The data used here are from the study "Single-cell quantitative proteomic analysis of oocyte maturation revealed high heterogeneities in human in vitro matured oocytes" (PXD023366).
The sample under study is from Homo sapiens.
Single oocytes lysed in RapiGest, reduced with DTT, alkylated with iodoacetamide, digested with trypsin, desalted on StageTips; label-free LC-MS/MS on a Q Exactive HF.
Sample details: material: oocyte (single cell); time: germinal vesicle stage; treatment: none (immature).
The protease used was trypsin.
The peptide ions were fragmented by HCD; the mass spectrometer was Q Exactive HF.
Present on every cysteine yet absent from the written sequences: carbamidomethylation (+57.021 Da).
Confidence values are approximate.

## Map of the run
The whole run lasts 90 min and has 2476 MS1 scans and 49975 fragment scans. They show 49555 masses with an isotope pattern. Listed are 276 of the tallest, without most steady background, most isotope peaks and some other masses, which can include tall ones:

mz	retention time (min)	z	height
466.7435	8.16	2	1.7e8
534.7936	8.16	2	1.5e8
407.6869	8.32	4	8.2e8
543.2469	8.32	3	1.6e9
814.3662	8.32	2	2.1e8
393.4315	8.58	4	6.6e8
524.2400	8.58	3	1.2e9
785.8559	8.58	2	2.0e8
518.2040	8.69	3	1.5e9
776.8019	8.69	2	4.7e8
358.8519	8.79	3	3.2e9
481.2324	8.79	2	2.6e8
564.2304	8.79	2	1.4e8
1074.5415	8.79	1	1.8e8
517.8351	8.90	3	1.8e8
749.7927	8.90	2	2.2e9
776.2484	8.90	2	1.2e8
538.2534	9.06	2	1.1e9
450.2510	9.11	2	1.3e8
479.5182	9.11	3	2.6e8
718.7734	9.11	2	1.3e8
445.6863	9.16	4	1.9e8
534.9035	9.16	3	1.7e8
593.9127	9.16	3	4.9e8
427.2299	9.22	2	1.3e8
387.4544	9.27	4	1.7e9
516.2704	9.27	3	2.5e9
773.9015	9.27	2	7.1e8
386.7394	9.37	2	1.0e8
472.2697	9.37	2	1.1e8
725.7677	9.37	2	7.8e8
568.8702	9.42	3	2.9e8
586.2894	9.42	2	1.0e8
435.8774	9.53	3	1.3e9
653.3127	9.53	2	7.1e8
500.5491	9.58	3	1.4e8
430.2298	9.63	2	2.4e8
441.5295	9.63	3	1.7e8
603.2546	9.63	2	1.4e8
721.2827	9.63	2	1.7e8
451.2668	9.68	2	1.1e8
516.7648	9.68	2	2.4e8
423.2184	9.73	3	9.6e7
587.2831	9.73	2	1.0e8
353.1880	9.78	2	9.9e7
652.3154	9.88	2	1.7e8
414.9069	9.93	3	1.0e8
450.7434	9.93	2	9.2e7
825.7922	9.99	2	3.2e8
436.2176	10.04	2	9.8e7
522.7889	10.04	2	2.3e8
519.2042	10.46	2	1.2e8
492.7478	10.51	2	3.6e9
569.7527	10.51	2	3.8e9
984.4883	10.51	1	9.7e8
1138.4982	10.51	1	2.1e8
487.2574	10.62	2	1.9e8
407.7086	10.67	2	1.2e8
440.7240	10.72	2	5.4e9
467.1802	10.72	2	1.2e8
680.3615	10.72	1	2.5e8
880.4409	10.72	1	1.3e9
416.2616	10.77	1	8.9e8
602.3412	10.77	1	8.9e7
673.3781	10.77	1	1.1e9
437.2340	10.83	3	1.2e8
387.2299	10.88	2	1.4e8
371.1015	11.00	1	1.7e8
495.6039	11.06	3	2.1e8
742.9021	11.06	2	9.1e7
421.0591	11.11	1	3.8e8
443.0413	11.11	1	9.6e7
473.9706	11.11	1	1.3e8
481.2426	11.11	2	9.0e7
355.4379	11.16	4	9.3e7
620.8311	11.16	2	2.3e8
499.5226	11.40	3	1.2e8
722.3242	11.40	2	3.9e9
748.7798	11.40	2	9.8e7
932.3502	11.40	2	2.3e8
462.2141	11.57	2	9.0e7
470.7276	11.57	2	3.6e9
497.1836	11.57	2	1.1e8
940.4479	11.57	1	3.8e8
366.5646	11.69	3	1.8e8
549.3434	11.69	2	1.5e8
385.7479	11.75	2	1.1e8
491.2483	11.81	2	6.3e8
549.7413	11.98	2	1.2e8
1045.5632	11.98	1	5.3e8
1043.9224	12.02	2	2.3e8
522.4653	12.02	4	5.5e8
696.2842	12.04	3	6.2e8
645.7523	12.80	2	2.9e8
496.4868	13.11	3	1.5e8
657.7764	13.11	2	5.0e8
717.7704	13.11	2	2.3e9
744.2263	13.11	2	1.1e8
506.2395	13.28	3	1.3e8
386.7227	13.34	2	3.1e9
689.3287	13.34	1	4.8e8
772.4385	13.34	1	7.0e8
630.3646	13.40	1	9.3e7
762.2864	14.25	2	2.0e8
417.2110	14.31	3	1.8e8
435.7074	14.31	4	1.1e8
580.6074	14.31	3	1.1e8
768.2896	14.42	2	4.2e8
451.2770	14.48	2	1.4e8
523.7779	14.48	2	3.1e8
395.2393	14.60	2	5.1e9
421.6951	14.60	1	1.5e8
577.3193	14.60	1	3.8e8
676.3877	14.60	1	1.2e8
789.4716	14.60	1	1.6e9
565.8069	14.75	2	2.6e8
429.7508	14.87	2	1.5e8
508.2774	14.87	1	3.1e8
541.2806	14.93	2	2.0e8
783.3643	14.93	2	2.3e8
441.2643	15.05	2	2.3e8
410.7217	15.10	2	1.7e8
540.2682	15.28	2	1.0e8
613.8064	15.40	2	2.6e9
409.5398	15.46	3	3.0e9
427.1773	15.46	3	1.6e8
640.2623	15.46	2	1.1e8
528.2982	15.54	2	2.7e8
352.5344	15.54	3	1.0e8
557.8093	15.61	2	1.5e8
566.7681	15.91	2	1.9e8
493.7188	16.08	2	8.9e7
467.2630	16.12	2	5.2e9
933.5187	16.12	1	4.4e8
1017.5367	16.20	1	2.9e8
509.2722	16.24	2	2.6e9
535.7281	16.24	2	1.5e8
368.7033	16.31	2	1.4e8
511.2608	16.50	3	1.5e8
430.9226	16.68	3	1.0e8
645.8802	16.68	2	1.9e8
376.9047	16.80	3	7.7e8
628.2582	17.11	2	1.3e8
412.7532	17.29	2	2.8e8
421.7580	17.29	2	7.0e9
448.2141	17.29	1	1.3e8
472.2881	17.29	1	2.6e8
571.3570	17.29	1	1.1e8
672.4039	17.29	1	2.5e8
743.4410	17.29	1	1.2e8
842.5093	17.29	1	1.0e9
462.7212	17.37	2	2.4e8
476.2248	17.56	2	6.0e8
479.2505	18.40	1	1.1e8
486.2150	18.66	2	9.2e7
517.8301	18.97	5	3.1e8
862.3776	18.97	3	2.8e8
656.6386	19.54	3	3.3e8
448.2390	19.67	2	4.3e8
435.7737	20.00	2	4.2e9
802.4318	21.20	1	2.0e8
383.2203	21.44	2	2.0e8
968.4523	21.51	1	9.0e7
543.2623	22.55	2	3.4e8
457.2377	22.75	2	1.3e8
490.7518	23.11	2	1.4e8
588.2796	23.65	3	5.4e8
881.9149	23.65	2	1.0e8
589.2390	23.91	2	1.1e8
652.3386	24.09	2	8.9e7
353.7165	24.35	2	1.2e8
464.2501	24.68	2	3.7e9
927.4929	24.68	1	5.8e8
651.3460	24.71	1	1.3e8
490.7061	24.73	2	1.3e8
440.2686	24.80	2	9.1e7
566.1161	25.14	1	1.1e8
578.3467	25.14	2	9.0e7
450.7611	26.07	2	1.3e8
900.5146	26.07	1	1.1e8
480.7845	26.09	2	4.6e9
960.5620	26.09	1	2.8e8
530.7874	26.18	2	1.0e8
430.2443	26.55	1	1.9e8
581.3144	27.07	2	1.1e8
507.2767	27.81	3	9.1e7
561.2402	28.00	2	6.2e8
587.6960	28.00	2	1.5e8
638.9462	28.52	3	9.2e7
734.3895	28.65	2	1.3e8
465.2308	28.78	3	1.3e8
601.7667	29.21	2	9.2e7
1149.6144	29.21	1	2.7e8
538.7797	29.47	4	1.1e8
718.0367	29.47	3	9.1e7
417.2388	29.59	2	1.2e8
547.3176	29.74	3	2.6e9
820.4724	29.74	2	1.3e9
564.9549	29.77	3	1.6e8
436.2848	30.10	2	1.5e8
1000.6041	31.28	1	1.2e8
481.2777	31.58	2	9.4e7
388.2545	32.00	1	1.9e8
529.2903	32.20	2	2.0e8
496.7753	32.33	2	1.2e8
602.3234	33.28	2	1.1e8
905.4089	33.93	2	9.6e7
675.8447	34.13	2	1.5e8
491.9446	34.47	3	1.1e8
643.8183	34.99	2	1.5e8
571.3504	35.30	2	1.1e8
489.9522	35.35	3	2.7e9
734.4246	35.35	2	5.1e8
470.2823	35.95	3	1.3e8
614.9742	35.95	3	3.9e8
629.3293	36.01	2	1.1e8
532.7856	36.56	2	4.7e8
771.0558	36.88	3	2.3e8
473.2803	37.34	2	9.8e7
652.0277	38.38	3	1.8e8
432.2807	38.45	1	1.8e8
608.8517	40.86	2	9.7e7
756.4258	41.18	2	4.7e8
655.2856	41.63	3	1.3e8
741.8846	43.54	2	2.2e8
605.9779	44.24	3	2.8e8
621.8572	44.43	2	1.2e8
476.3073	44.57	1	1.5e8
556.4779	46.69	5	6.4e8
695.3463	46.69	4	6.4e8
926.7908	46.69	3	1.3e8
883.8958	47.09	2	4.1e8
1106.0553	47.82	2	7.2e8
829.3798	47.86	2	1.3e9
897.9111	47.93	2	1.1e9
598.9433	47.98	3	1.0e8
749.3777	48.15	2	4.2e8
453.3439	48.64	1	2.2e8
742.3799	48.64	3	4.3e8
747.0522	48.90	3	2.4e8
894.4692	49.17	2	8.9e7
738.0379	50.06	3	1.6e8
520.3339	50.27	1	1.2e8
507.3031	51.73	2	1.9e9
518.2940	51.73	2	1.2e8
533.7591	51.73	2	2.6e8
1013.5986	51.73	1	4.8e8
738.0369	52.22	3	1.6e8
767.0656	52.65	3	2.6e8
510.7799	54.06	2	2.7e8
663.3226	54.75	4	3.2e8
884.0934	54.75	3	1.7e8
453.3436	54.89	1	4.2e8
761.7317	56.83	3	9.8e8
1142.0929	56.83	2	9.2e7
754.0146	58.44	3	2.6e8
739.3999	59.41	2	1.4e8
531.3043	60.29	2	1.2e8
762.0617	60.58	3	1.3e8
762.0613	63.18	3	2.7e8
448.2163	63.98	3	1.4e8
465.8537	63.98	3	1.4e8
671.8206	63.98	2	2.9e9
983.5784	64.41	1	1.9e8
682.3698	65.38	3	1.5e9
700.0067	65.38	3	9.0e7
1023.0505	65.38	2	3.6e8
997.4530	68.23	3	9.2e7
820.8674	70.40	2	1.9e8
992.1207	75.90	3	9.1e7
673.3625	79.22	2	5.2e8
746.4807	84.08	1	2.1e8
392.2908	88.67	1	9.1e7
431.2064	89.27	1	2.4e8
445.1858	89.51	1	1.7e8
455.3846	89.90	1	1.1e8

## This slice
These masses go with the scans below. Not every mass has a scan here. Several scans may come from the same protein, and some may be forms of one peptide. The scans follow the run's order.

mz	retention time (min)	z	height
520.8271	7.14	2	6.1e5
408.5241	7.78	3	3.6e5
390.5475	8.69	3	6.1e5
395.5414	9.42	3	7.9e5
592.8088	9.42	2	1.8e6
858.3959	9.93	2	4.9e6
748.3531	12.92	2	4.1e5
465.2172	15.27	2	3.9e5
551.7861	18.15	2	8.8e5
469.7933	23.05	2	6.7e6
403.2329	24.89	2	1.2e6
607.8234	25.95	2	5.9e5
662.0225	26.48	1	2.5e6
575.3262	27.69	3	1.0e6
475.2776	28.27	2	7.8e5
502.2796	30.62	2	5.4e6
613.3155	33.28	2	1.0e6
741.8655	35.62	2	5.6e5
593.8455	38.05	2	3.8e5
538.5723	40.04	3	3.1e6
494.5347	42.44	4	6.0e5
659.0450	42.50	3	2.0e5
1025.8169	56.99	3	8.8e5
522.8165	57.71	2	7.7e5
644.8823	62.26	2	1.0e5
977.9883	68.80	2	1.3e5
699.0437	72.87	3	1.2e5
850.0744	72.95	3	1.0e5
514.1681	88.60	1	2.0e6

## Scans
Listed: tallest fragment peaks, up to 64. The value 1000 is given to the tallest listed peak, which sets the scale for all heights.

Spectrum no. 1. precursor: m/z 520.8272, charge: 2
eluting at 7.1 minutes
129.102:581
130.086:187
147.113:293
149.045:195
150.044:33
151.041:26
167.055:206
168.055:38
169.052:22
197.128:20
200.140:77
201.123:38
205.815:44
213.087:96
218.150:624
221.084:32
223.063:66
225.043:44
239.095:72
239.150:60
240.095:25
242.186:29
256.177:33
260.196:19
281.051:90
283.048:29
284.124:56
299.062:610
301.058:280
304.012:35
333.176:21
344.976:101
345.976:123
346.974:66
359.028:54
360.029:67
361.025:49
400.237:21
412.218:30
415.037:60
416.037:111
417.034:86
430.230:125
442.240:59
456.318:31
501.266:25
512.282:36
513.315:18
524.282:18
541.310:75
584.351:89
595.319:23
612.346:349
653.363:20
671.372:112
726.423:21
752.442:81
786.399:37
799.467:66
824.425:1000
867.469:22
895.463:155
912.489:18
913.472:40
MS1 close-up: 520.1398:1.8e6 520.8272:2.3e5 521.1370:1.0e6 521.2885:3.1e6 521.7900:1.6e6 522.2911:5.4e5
First choice: LKKPDQAIK, probability 90%
From: Acylamino-acid-releasing enzyme (APEH, P13798)
Fragment assignments: y1-H2O = 129.10; y1-NH3 = 130.09; y1 = 147.11; b2 = 242.19; y2 = 260.20; y7^2 = 400.24; y6-H2O = 653.36; y6 = 671.37; y7 = 799.47
Probably mixed in: VRGEVAPDAK, 2+, precursor 521.29. Ions: y2 = 218.15; b2 = 256.18; y3 = 333.18; y4 = 430.23; b4 = 442.24; y5 = 501.27; b5 = 541.31; b6 = 612.35; y8 = 786.40; b8 = 824.43; b9 = 895.46

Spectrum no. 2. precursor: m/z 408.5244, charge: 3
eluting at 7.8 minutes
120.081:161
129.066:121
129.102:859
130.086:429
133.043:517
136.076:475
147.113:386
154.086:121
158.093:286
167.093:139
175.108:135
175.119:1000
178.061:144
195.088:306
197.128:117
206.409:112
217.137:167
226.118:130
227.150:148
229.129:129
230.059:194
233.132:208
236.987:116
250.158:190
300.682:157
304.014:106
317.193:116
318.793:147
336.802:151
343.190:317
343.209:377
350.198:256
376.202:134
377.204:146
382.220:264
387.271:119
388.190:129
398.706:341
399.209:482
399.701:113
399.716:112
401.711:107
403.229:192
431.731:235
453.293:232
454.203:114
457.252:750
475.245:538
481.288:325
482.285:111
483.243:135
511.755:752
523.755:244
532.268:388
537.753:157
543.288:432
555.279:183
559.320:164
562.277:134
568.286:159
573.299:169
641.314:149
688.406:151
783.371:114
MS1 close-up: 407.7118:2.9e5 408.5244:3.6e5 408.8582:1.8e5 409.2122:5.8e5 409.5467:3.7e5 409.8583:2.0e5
First choice: CNSYRPEAAR, probability 99%
From: Phosphate-regulating neutral endopeptidase PHEX (PHEX, P78562)
Fragment assignments: a1 = 133.04; immonium Y = 136.08; y1-NH3 = 158.09; y1 = 175.12; y2-NH3 = 229.13; y3 = 317.19; y6^2 = 350.20; y7^2 = 431.73; y8^2 = 475.25; y9-NH3^2 = 523.76; y9^2 = 532.27; y5 = 543.29

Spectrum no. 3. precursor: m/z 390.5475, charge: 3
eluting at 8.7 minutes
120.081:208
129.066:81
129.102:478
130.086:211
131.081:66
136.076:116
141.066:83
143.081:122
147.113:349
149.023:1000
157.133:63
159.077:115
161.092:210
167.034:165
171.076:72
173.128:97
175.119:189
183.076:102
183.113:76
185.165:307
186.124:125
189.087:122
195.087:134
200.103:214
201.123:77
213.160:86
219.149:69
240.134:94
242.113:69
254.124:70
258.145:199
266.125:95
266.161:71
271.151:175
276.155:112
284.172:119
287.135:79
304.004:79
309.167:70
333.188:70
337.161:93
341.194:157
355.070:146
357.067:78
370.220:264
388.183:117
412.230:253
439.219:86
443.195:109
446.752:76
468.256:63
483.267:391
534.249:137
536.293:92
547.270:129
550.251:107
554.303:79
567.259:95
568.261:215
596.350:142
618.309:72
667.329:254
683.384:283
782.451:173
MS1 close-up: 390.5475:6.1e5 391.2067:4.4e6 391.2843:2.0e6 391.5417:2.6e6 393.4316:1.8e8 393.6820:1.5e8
First choice: TSAQVSLAAGHK, probability 99%
From: von Willebrand factor A domain-containing protein 5A (VWA5A, O00534)
Fragment assignments: y1-H2O = 129.10; y1-NH3 = 130.09; y1 = 147.11; a2 = 161.09; b2-H2O = 171.08; b2 = 189.09; internal AAG = 200.10; b3-H2O = 242.11; internal AGH = 266.13; y2-H2O = 266.16; y2 = 284.17; internal SAQ = 287.14; y7-H2O^2 = 333.19; internal AAGH = 337.16; y3 = 341.19; b4 = 388.18; y4 = 412.23; y9-H2O^2 = 446.75; y5 = 483.27; y6 = 596.35; y7 = 683.38; y8 = 782.45

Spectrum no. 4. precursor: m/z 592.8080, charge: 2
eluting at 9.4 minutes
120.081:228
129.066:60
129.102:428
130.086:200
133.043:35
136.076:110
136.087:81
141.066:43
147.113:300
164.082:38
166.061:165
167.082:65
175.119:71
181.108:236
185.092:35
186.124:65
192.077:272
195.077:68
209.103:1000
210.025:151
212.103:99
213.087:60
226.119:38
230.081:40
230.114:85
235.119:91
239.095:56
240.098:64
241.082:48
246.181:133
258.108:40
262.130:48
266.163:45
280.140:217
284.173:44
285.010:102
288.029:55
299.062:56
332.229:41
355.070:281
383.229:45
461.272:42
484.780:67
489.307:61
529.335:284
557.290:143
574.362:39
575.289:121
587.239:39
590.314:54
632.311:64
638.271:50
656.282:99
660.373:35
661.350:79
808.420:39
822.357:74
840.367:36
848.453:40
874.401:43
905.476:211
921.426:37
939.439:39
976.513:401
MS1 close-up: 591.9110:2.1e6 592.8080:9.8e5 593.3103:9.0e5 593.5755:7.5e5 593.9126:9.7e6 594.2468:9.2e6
First choice: AHAGSTMPSVVK, probability 99%
From: von Willebrand factor A domain-containing protein 5A (VWA5A, O00534)
Fragment assignments: internal AG = 129.07; y1-H2O = 129.10; y1-NH3 = 130.09; y1 = 147.11; internal PS-H2O = 167.08; a2 = 181.11; internal PS = 185.09; b2 = 209.10; y2 = 246.18; b3-H2O = 262.13; b3 = 280.14; internal PSVV = 383.23; y5 = 529.34; y11^2 = 557.29; b7-H2O = 638.27; b7 = 656.28; y6 = 660.37; b9-H2O = 822.36; b9 = 840.37; y8 = 848.45; y9 = 905.48; b10-H2O = 921.43; b10 = 939.44; y10 = 976.51

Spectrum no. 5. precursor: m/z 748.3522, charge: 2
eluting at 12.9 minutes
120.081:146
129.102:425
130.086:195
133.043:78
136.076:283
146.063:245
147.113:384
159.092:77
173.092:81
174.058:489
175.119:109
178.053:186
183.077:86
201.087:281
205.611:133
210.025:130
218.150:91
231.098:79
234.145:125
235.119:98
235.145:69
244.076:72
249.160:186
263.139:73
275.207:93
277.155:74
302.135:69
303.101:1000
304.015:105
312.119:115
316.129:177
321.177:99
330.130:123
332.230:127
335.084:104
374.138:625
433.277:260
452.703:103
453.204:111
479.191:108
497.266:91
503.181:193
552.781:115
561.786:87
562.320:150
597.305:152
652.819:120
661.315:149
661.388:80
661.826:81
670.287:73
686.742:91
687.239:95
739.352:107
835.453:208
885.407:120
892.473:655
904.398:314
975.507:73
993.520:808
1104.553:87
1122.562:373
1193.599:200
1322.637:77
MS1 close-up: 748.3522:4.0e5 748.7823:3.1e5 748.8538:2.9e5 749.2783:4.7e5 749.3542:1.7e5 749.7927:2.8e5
First choice: (ac)-MEAETGSSVETGKK, probability 99%
From: Phosphate-regulating neutral endopeptidase PHEX (PHEX, P78562)
Fragment assignments: y1-H2O = 129.10; y1-NH3 = 130.09; a1 = 146.06; y1 = 147.11; internal EA-CO = 173.09; b1 = 174.06; internal EA-H2O = 183.08; internal EA = 201.09; internal ET = 231.10; y2 = 275.21; internal AET = 302.14; b2 = 303.10; internal EAE-H2O = 312.12; internal EAE = 330.13; y3 = 332.23; b3 = 374.14; y4 = 433.28; y10^2 = 497.27; b4 = 503.18; y11-H2O^2 = 552.78; y11^2 = 561.79; y5 = 562.32; y12^2 = 597.31; y13-H2O^2 = 652.82; y6 = 661.39; y13^2 = 661.83; prec-H2O^2 = 739.35; y8 = 835.45; y9 = 892.47; y10-H2O = 975.51; y10 = 993.52; y11-H2O = 1104.55; y11 = 1122.56; y12 = 1193.60; y13 = 1322.64

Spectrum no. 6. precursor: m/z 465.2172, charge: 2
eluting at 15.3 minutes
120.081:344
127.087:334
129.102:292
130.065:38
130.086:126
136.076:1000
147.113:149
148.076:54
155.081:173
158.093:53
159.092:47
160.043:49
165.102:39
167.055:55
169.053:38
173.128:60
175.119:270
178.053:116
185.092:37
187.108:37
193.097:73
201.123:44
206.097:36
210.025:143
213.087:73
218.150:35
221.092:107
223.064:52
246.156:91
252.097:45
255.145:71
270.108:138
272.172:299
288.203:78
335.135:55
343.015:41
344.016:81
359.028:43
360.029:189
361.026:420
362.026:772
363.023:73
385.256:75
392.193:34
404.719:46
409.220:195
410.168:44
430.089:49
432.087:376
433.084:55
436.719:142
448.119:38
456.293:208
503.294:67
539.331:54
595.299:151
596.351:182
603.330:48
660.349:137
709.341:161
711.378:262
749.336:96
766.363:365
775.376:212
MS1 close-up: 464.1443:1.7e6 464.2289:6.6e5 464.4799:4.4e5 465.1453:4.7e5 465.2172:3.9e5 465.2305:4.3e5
First choice: YGNWYAR, probability 99%
From: Putative uncharacterized protein C6orf52 (C6orf52, Q5T4I8)
Fragment assignments: immonium Y = 136.08; y1-NH3 = 158.09; immonium W = 159.09; y1 = 175.12; a2 = 193.10; b2 = 221.09; y2 = 246.16; b3 = 335.14; y3-NH3 = 392.19; y3 = 409.22; y4 = 595.30; y5 = 709.34; y6-NH3 = 749.34; y6 = 766.36

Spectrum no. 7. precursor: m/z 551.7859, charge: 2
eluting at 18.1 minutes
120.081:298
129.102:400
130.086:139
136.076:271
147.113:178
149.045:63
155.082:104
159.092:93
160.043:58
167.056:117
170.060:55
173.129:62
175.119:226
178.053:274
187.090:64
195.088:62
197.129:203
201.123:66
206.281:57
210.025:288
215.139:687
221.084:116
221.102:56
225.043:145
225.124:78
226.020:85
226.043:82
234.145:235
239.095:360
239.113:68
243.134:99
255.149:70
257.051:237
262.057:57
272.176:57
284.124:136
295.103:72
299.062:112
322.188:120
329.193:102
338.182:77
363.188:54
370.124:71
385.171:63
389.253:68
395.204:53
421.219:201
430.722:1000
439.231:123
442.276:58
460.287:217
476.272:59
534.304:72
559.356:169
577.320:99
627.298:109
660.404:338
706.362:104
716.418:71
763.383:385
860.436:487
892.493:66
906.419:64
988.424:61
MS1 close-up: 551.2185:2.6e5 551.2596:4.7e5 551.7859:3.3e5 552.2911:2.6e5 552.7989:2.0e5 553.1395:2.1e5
First choice: ELPGETLESK, probability 99%
From: Cell growth regulator with EF hand domain protein 1 (CGREF1, Q99674)
Fragment assignments: y1-H2O = 129.10; y1-NH3 = 130.09; y1 = 147.11; a2 = 215.14; b2-H2O = 225.12; y2 = 234.15; b2 = 243.13; internal PGE = 284.12; y3 = 363.19; internal PGET = 385.17; y8^2 = 430.72; y4 = 476.27; y5 = 577.32; b6 = 627.30; y6 = 706.36; y7 = 763.38; y8 = 860.44

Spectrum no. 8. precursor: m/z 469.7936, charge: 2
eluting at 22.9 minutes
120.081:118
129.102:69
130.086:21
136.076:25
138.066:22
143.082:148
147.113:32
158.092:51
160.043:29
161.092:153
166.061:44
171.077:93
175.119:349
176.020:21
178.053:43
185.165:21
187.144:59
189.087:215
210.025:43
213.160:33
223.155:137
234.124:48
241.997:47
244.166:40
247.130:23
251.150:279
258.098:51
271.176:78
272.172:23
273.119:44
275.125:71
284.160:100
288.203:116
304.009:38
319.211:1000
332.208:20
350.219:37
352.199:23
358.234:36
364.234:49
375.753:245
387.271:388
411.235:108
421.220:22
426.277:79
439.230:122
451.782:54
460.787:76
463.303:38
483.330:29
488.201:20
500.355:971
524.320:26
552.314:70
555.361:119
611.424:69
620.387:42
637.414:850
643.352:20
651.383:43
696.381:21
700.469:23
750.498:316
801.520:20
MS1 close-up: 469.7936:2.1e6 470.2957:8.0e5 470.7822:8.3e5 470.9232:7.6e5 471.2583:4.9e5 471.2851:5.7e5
First choice: STLHLVLR, probability 99%
From: Ubiquitin-ribosomal protein eS31 fusion protein (RPS27A, P62979) (or a close relative)
Fragment assignments: y1-NH3 = 158.09; a2 = 161.09; b2-H2O = 171.08; y1 = 175.12; internal LV-CO = 185.17; b2 = 189.09; internal LV = 213.16; internal LH-CO = 223.16; internal LH = 251.15; y2-NH3 = 271.18; b3-H2O = 284.16; y2 = 288.20; y5^2 = 319.21; internal HLV = 350.22; internal TLH = 352.20; internal LHL = 364.23; y6^2 = 375.75; y3 = 387.27; a4 = 411.24; b4-H2O = 421.22; y7^2 = 426.28; b4 = 439.23; prec-H2O^2 = 460.79; internal LHLV = 463.30; y4-NH3 = 483.33; y4 = 500.36; a5 = 524.32; b5 = 552.31; y5-NH3 = 620.39; y5 = 637.41; b6 = 651.38; y6 = 750.50

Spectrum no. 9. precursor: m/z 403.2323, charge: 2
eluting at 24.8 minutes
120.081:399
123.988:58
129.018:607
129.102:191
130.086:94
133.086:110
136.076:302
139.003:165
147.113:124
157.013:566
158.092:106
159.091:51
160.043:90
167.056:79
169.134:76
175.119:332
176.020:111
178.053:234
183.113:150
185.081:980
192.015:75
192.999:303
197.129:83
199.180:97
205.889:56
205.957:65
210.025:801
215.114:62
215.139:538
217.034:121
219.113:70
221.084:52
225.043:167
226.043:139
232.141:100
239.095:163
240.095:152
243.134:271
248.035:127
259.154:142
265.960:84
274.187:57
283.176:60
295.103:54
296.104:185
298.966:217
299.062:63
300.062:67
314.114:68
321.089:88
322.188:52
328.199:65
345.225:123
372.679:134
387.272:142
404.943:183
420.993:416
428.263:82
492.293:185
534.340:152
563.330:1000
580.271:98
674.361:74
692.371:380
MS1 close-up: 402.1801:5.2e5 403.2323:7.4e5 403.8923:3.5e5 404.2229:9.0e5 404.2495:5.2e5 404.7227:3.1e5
First choice: LEAFLGR, probability 99%
From: Sentrin-specific protease 8 (SENP8, Q96LD8)
Fragment assignments: immonium F = 120.08; y1-NH3 = 158.09; y1 = 175.12; y2-NH3 = 215.11; a2 = 215.14; y2 = 232.14; b2 = 243.13; y3-NH3 = 328.20; y3 = 345.23; y4 = 492.29; y5 = 563.33; y6-H2O = 674.36; y6 = 692.37

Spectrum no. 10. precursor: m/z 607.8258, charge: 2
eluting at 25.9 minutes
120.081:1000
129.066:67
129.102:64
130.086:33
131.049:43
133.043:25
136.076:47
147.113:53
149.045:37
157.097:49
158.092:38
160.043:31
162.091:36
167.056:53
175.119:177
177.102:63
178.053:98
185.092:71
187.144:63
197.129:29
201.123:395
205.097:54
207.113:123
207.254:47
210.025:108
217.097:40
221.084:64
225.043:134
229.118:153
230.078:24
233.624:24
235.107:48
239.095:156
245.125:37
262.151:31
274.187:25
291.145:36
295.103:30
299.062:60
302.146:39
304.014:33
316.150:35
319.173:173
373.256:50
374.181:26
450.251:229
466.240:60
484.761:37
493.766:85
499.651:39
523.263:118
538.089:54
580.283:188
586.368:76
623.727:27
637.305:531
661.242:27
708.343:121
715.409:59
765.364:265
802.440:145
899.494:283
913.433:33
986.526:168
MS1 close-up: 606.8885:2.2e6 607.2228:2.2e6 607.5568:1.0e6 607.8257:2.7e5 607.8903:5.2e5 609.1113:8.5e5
First choice: DISPSENVVVR, probability 99%
From: Phosphate-regulating neutral endopeptidase PHEX (PHEX, P78562)
Fragment assignments: y1-NH3 = 158.09; y1 = 175.12; a2 = 201.12; b2 = 229.12; y2 = 274.19; b3 = 316.15; y3 = 373.26; y8^2 = 450.25; y9-H2O^2 = 484.76; y9^2 = 493.77; y5 = 586.37; y6 = 715.41; y7 = 802.44; y8 = 899.49; y9 = 986.53

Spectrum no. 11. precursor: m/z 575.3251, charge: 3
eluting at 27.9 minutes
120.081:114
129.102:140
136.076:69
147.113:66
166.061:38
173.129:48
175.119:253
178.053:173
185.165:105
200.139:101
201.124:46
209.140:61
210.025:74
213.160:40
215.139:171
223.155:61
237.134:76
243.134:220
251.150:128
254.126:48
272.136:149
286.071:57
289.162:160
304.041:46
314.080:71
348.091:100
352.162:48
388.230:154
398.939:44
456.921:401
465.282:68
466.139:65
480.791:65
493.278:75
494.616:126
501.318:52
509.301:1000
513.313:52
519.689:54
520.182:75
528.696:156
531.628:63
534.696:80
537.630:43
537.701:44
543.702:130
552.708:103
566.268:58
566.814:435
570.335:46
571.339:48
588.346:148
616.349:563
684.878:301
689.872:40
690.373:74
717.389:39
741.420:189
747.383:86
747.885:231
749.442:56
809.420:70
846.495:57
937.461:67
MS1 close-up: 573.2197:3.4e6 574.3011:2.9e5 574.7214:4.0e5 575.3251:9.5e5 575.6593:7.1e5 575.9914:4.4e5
First choice: LELHVDGPPPRPQLR, probability 99%
From: Alpha-1B-glycoprotein (A1BG, P04217)
Fragment assignments: y1 = 175.12; internal HV-CO = 209.14; a2 = 215.14; internal LH-CO = 223.16; internal HV = 237.13; b2 = 243.13; internal LH = 251.15; internal HVD = 352.16; y12^3 = 456.92; a4 = 465.28; y8^2 = 480.79; b4 = 493.28; y13^3 = 494.62; y9^2 = 509.30; y4 = 513.31; y14^3 = 537.63; y10^2 = 566.81; y11^2 = 616.35; y12^2 = 684.88; y13^2 = 741.42; y6-NH3 = 749.44; y7-NH3 = 846.50

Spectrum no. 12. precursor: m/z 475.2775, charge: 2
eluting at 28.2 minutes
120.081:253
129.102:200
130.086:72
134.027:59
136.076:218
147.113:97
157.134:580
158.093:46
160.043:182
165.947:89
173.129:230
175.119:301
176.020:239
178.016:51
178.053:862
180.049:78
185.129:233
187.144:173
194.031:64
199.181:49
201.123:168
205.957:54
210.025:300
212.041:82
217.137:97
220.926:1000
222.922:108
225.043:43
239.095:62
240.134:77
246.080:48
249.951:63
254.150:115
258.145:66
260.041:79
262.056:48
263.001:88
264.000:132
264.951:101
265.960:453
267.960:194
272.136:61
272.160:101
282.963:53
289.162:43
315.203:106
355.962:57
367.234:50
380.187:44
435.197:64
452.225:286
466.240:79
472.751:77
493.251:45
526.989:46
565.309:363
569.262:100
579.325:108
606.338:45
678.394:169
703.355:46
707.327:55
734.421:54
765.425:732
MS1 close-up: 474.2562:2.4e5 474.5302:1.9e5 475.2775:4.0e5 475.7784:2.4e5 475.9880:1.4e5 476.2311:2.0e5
First choice: ALSLIYNR, probability 99%
From: UDP-N-acetylglucosamine transferase subunit ALG13 (ALG13, Q9NP73)
Fragment assignments: immonium Y = 136.08; a2 = 157.13; y1-NH3 = 158.09; y1 = 175.12; b2 = 185.13; b3-H2O = 254.15; y2-NH3 = 272.14; b3 = 272.16; y2 = 289.16; b4-H2O = 367.23; y3-NH3 = 435.20; y3 = 452.23; y4 = 565.31; y5 = 678.39; y6 = 765.43

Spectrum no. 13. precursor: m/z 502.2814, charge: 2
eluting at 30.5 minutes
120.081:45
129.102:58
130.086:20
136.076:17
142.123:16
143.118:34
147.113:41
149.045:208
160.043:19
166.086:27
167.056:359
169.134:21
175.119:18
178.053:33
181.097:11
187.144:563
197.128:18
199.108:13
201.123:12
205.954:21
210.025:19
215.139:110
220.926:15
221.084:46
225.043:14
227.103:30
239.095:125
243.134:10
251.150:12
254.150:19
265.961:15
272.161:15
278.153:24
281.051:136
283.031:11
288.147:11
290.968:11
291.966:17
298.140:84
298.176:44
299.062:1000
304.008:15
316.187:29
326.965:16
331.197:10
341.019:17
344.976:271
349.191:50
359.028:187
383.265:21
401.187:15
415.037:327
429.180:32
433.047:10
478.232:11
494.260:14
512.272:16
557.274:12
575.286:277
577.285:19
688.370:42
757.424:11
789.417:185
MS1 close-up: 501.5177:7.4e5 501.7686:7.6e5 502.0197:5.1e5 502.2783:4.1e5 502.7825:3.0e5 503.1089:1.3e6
First choice: TLTLPEAMK, probability 99%
From: Zona pellucida sperm-binding protein 2 (ZP2, Q05996)
Fragment assignments: y1-H2O = 129.10; y1-NH3 = 130.09; y1 = 147.11; a2 = 187.14; b2-H2O = 197.13; b2 = 215.14; y2 = 278.15; y5^2 = 288.15; internal PEA = 298.14; b3-H2O = 298.18; b3 = 316.19; y3 = 349.19; internal PEAM = 429.18; y4 = 478.23; y5-H2O = 557.27; y5 = 575.29; y6 = 688.37; y7 = 789.42

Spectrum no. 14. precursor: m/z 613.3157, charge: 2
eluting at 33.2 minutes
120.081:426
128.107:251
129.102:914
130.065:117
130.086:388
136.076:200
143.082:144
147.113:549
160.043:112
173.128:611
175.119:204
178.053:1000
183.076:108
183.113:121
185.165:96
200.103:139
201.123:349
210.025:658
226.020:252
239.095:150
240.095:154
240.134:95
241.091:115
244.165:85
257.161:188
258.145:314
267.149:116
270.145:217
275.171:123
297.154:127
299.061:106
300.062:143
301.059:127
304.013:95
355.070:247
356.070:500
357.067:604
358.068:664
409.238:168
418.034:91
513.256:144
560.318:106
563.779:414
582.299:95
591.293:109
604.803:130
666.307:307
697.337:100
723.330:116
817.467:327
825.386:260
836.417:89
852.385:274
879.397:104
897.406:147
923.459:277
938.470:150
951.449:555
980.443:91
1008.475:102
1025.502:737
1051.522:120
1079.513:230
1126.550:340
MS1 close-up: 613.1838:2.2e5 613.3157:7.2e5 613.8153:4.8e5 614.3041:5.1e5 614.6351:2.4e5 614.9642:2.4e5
First choice: VTSIQDWVQK + a sodium ion in place of a proton (+21.982 Da) (site open), probability 90%
From: Haptoglobin (HP, P00738)
Fragment assignments: y1-H2O = 129.10; y1-NH3 = 130.09; y1 = 147.11; a2 = 173.13; b2-H2O = 183.11; b2 = 201.12; y2-H2O = 257.16; y2-NH3 = 258.15; b3-H2O = 270.15; y2 = 275.17; y8^2 = 513.26; y4 = 560.32; y9^2 = 563.78; prec-NH3^2 = 604.80; b6 = 666.31; y6 = 825.39; b7 = 852.39; a8 = 923.46; y7 = 938.47; b8 = 951.45; y8-NH3 = 1008.48; y8 = 1025.50; a9 = 1051.52; b9 = 1079.51; y9 = 1126.55

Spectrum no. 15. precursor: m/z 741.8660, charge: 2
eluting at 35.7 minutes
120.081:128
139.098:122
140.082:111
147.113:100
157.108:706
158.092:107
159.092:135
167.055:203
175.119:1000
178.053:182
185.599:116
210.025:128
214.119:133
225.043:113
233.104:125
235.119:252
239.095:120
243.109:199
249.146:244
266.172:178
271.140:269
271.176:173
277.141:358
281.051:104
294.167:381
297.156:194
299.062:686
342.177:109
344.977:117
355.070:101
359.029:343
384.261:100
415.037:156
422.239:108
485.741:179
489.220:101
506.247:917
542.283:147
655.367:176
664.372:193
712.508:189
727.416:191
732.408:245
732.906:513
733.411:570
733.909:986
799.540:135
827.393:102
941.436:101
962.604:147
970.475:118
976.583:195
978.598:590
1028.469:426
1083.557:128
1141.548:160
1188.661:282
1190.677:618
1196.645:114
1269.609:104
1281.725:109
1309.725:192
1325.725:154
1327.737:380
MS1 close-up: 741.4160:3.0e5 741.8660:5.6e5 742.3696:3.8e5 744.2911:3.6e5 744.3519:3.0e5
First choice: VNGAISNFEEFQK, probability 90%
From: Phosphate-regulating neutral endopeptidase PHEX (PHEX, P78562)
Fragment assignments: immonium F = 120.08; y1 = 147.11; b2 = 214.12; b3 = 271.14; b4 = 342.18; y3 = 422.24; y6 = 827.39; y7 = 941.44; y8 = 1028.47; y9 = 1141.55; y11 = 1269.61

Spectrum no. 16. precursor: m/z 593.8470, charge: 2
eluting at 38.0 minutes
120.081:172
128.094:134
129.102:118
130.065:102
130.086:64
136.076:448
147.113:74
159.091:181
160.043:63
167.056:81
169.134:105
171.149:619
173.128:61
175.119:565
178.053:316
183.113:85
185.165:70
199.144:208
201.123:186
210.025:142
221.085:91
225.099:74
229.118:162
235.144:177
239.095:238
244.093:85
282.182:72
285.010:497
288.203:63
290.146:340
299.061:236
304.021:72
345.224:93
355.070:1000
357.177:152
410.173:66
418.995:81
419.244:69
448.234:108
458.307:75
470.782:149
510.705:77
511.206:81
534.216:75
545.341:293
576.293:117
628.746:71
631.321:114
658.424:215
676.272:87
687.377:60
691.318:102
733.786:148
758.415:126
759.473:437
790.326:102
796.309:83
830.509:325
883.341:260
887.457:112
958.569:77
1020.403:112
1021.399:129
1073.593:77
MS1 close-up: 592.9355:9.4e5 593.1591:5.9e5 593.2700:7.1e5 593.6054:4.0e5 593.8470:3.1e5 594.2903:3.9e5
First choice: LDQATLSLAVR, probability 99%
From: Phosphate-regulating neutral endopeptidase PHEX (PHEX, P78562)
Fragment assignments: y1 = 175.12; a2 = 201.12; b2 = 229.12; y3 = 345.22; b3 = 357.18; y4 = 458.31; y9-H2O^2 = 470.78; y5 = 545.34; y6 = 658.42; y7 = 759.47; y8 = 830.51; y9 = 958.57; y10 = 1073.59
Probably mixed in: VVIDGSWHSFDEDDR, 3+, precursor 592.93. Ions: b2 = 199.14; y2 = 290.15; y4 = 534.22; y6 = 796.31; y7 = 883.34; y8 = 1020.40

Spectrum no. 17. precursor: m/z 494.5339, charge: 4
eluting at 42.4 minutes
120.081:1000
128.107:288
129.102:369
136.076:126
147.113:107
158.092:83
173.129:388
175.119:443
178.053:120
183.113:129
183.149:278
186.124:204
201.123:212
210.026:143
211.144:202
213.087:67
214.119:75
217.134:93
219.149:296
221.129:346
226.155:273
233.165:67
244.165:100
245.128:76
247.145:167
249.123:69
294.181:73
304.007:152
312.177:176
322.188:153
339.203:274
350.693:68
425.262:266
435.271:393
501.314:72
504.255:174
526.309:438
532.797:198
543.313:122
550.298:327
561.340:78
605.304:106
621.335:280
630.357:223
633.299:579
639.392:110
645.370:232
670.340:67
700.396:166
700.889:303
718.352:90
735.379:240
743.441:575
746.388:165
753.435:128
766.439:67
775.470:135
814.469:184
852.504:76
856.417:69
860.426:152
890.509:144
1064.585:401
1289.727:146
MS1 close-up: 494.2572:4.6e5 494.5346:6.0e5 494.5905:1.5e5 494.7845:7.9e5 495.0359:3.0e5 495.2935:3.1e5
First choice: VTFPLQPKPDVNLTIHR, probability 99%
From: von Willebrand factor A domain-containing protein 5A (VWA5A, O00534)
Fragment assignments: immonium F = 120.08; y1-NH3 = 158.09; a2 = 173.13; y1 = 175.12; b2-H2O = 183.11; b2 = 201.12; y2 = 312.18; internal PLQ = 339.20; y3 = 425.26; y4 = 526.31; y9^2 = 532.80; y14^3 = 543.31; y5 = 639.39; y11^2 = 645.37; y12-H2O^2 = 700.40; y12-NH3^2 = 700.89; y6 = 753.44; y14^2 = 814.47; y7 = 852.50; y9 = 1064.59; y11 = 1289.73

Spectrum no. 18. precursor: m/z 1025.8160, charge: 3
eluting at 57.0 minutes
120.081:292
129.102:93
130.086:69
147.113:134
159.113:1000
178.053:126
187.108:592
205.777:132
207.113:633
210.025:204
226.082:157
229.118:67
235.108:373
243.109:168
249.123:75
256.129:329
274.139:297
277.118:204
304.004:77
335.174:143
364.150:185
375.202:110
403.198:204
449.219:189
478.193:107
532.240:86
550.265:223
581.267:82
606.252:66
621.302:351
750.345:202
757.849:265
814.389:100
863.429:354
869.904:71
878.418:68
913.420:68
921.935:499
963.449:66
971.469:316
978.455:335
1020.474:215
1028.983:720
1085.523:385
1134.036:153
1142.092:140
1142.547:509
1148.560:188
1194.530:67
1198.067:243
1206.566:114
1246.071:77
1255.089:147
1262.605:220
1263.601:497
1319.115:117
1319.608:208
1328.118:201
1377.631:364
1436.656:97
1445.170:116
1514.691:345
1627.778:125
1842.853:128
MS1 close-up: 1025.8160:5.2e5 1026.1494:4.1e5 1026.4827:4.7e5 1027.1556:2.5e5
First choice: SVSFENQNIDVSQLHDNGIDLEATNGMK, probability 99%
From: Zona pellucida sperm-binding protein 2 (ZP2, Q05996)
Fragment assignments: immonium F = 120.08; y1-H2O = 129.10; y1-NH3 = 130.09; y1 = 147.11; a2 = 159.11; b2 = 187.11; internal SF-CO = 207.11; internal ID = 229.12; internal SF = 235.11; internal NQ = 243.11; internal FE-CO = 249.12; b3-H2O = 256.13; b3 = 274.14; internal FE = 277.12; y3 = 335.17; internal SFE = 364.15; b4-H2O = 403.20; y4 = 449.22; internal SFEN = 478.19; b5-H2O = 532.24; y5 = 550.27; y6 = 621.30; y7 = 750.35; y14^2 = 757.85; y15^2 = 814.39; y8 = 863.43; y16-NH3^2 = 869.90; y16^2 = 878.42; y17-NH3^2 = 913.42; y17^2 = 921.94; y18^2 = 971.47; y9 = 978.46; y19-NH3^2 = 1020.47; y19^2 = 1028.98; y20^2 = 1085.52; y21-NH3^2 = 1134.04; y21^2 = 1142.55; y11 = 1148.56; y22-NH3^2 = 1198.07; y22^2 = 1206.57; y12 = 1262.61; b23^2 = 1263.60; y24-H2O^2 = 1319.12; y24-NH3^2 = 1319.61; y24^2 = 1328.12; y13 = 1377.63; y26-NH3^2 = 1436.66; y26^2 = 1445.17; y14 = 1514.69; y15 = 1627.78; y17 = 1842.85

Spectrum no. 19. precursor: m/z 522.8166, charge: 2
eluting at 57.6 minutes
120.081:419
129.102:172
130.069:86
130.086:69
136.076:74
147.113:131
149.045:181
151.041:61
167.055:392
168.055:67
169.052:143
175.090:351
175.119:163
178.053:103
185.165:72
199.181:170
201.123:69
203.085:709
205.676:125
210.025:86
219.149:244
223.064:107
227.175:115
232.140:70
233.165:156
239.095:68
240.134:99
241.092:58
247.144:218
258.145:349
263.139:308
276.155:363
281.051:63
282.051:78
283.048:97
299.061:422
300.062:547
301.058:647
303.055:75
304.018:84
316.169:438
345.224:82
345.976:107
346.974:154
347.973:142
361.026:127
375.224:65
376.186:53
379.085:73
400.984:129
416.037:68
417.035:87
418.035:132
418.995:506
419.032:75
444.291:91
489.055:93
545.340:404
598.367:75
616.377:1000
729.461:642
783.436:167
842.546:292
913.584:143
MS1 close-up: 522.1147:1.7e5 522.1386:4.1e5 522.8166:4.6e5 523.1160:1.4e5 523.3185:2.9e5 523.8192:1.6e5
First choice: MALLATVLGR, probability 99%
From: Multifunctional protein CAD (CAD, P27708)
Fragment assignments: a2 = 175.09; y1 = 175.12; b2 = 203.09; y2 = 232.14; b3 = 316.17; y3 = 345.22; y4 = 444.29; y5 = 545.34; y6-H2O = 598.37; y6 = 616.38; y7 = 729.46; y8 = 842.55; y9 = 913.58

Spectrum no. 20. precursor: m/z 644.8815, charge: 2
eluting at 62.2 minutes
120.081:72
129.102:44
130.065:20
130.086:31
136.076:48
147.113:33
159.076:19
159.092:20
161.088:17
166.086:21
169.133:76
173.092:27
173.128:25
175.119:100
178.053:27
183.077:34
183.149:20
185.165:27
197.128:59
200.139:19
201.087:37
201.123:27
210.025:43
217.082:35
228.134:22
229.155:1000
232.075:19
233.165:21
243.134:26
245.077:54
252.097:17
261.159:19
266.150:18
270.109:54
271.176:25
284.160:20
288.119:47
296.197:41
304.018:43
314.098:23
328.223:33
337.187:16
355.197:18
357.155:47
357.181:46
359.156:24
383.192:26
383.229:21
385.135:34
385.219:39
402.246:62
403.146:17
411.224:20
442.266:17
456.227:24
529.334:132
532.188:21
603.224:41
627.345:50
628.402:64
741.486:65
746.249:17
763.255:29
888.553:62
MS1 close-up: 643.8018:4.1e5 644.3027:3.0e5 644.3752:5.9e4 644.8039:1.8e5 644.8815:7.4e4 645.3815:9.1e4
First choice: EASLFIVPSVVK, probability 99%
From: Krev interaction trapped protein 1 (KRIT1, O00522)
Fragment assignments: immonium F = 120.08; y1-H2O = 129.10; y1-NH3 = 130.09; y1 = 147.11; internal AS = 159.08; internal VP-CO = 169.13; a2 = 173.09; internal SL-CO = 173.13; b2-H2O = 183.08; internal VP = 197.13; b2 = 201.09; internal SL = 201.12; y2-NH3 = 229.16; internal LF-CO = 233.17; internal LF = 261.16; internal VPS-H2O = 266.15; b3-H2O = 270.11; internal VPS = 284.16; b3 = 288.12; y3-NH3 = 328.22; b4-H2O = 383.19; internal VPSV = 383.23; y5 = 529.33; y6 = 628.40; y7 = 741.49; y8 = 888.55

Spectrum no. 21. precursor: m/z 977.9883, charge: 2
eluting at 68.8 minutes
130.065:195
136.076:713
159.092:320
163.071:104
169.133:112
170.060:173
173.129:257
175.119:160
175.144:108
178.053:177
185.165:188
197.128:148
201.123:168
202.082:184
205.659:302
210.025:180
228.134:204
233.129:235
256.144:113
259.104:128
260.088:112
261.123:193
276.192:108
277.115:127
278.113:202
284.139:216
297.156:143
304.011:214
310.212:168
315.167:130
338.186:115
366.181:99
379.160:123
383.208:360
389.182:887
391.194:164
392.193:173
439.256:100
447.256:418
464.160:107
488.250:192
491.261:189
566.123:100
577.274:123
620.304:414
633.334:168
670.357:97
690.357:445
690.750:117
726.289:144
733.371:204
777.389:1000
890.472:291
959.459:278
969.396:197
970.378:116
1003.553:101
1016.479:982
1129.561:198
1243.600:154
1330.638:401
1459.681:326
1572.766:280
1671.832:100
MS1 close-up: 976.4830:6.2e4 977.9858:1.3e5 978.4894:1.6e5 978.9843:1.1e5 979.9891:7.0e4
First choice: WPVLESNIGPEGVWSER, probability 99%
From: Phosphate-regulating neutral endopeptidase PHEX (PHEX, P78562)
Fragment assignments: immonium W = 159.09; y1 = 175.12; a2 = 256.14; b2 = 284.14; internal SNI-H2O = 297.16; internal PVL = 310.21; internal SNI = 315.17; b3 = 383.21; y3 = 391.19; internal PVLE = 439.26; y4 = 577.27; y8 = 959.46; y9 = 1016.48; y10 = 1129.56; y11 = 1243.60; y12 = 1330.64; y13 = 1459.68; y14 = 1572.77; y15 = 1671.83

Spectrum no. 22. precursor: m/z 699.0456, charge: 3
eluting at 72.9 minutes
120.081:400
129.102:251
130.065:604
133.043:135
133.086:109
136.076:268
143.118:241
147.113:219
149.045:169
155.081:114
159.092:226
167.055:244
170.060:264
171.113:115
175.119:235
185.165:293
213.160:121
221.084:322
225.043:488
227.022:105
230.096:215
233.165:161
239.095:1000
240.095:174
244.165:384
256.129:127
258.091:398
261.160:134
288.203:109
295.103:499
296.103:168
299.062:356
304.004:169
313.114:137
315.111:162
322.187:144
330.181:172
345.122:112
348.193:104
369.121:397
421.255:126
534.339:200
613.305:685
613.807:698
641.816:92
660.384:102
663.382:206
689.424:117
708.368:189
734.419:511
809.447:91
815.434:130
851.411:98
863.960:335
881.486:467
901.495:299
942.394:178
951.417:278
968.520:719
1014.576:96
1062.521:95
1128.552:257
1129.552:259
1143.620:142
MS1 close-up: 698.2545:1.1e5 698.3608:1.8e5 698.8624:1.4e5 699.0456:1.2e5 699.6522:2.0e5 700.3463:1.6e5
First choice: TGPLPPGPPPEIVIYQELR plus a sodium ion in place of a proton (+21.982 Da), site not determined, probability 40%
From: Prostaglandin reductase 1 (PTGR1, Q14914), if the peptide is right
Fragment assignments: immonium Y = 136.08; y1 = 175.12; b3 = 256.13; y2 = 288.20; y5 = 708.37; y14^2 = 815.43; y15^2 = 863.96; b11 = 1062.52

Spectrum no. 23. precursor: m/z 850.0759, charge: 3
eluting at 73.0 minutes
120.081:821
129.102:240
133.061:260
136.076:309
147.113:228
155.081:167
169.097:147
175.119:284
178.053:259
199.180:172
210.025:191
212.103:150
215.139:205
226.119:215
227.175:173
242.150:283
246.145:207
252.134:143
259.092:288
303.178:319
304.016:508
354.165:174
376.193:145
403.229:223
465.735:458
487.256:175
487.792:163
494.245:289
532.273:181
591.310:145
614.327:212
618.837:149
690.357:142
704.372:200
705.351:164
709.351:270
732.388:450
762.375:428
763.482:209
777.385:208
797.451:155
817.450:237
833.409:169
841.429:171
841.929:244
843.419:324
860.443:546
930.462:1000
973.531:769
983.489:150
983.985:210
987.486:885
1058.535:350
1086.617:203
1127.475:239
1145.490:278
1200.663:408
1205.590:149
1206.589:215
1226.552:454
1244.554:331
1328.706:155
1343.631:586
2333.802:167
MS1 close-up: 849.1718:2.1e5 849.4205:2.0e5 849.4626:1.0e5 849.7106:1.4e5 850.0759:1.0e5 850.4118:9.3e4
First choice: (pyro)-QYLVFHDGDSVVFAGPAGNSVETR, probability 99%
From: Acylamino-acid-releasing enzyme (APEH, P13798)
Fragment assignments: immonium F = 120.08; immonium Y = 136.08; internal GP = 155.08; internal PA = 169.10; y1 = 175.12; internal AGP = 226.12; y9^2 = 465.74; b4 = 487.26; y10^2 = 494.25; y5 = 591.31; y6 = 705.35; y7 = 762.38; y8 = 833.41; y9 = 930.46; y10 = 987.49; y11 = 1058.54; b10-H2O = 1127.48; b10 = 1145.49; y12 = 1205.59; y12 iso1 = 1206.59; b11-H2O = 1226.55; b11 = 1244.55; b12 = 1343.63

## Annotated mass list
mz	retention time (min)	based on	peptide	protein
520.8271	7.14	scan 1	LKKPDQAIK	APEH
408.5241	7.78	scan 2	CNSYRPEAAR	PHEX
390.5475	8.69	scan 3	TSAQVSLAAGHK	VWA5A
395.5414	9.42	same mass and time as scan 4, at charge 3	AHAGSTMPSVVK	VWA5A
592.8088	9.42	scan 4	AHAGSTMPSVVK	VWA5A
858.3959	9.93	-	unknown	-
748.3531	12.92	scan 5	(ac)-MEAETGSSVETGKK	PHEX
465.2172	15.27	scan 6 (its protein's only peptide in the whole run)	YGNWYAR	C6orf52 (rests on one peptide)
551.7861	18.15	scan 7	ELPGETLESK	CGREF1
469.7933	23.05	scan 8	STLHLVLR	RPS27A (or a close relative)
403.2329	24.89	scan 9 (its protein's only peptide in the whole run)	LEAFLGR	SENP8 (rests on one peptide)
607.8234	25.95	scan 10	DISPSENVVVR	PHEX
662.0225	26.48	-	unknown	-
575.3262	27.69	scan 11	LELHVDGPPPRPQLR	A1BG
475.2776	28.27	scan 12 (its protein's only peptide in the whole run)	ALSLIYNR	ALG13 (rests on one peptide)
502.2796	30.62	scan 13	TLTLPEAMK	ZP2
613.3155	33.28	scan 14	VTSIQDWVQK, carrying a sodium ion in place of a proton (+21.982 Da) at an undetermined site	HP
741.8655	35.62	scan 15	VNGAISNFEEFQK	PHEX
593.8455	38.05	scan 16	LDQATLSLAVR	PHEX
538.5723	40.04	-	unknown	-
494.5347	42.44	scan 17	VTFPLQPKPDVNLTIHR	VWA5A
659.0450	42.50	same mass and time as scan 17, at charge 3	VTFPLQPKPDVNLTIHR	VWA5A
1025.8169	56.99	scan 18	SVSFENQNIDVSQLHDNGIDLEATNGMK	ZP2
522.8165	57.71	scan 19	MALLATVLGR	CAD
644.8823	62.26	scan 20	EASLFIVPSVVK	KRIT1
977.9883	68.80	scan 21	WPVLESNIGPEGVWSER	PHEX
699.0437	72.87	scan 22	TGPLPPGPPPEIVIYQELR, carrying a sodium ion in place of a proton (+21.982 Da) at an undetermined site (only a guess)	PTGR1, if the peptide is right
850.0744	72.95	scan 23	(pyro)-QYLVFHDGDSVVFAGPAGNSVETR	APEH
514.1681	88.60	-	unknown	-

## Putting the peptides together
- Scans 1 and 23: 2 peptides of Acylamino-acid-releasing enzyme (APEH, P13798). These scans cover residues 66-89 and 194-202 of its 732 residues.
- Scans 2, 5, 10, 15, 16 and 21: 6 peptides of Phosphate-regulating neutral endopeptidase PHEX (PHEX, P78562). These scans cover residues 1-14, 167-183, 222-232, 332-342, 693-702 and 717-729 of its 749 residues.
- Scans 3, 4 and 17: 3 peptides of von Willebrand factor A domain-containing protein 5A (VWA5A, O00534). These scans cover residues 212-223, 531-547 and 758-769 of its 786 residues.
- Scans 13 and 18: 2 peptides of Zona pellucida sperm-binding protein 2 (ZP2, Q05996). These scans cover residues 196-204 and 286-313 of its 745 residues.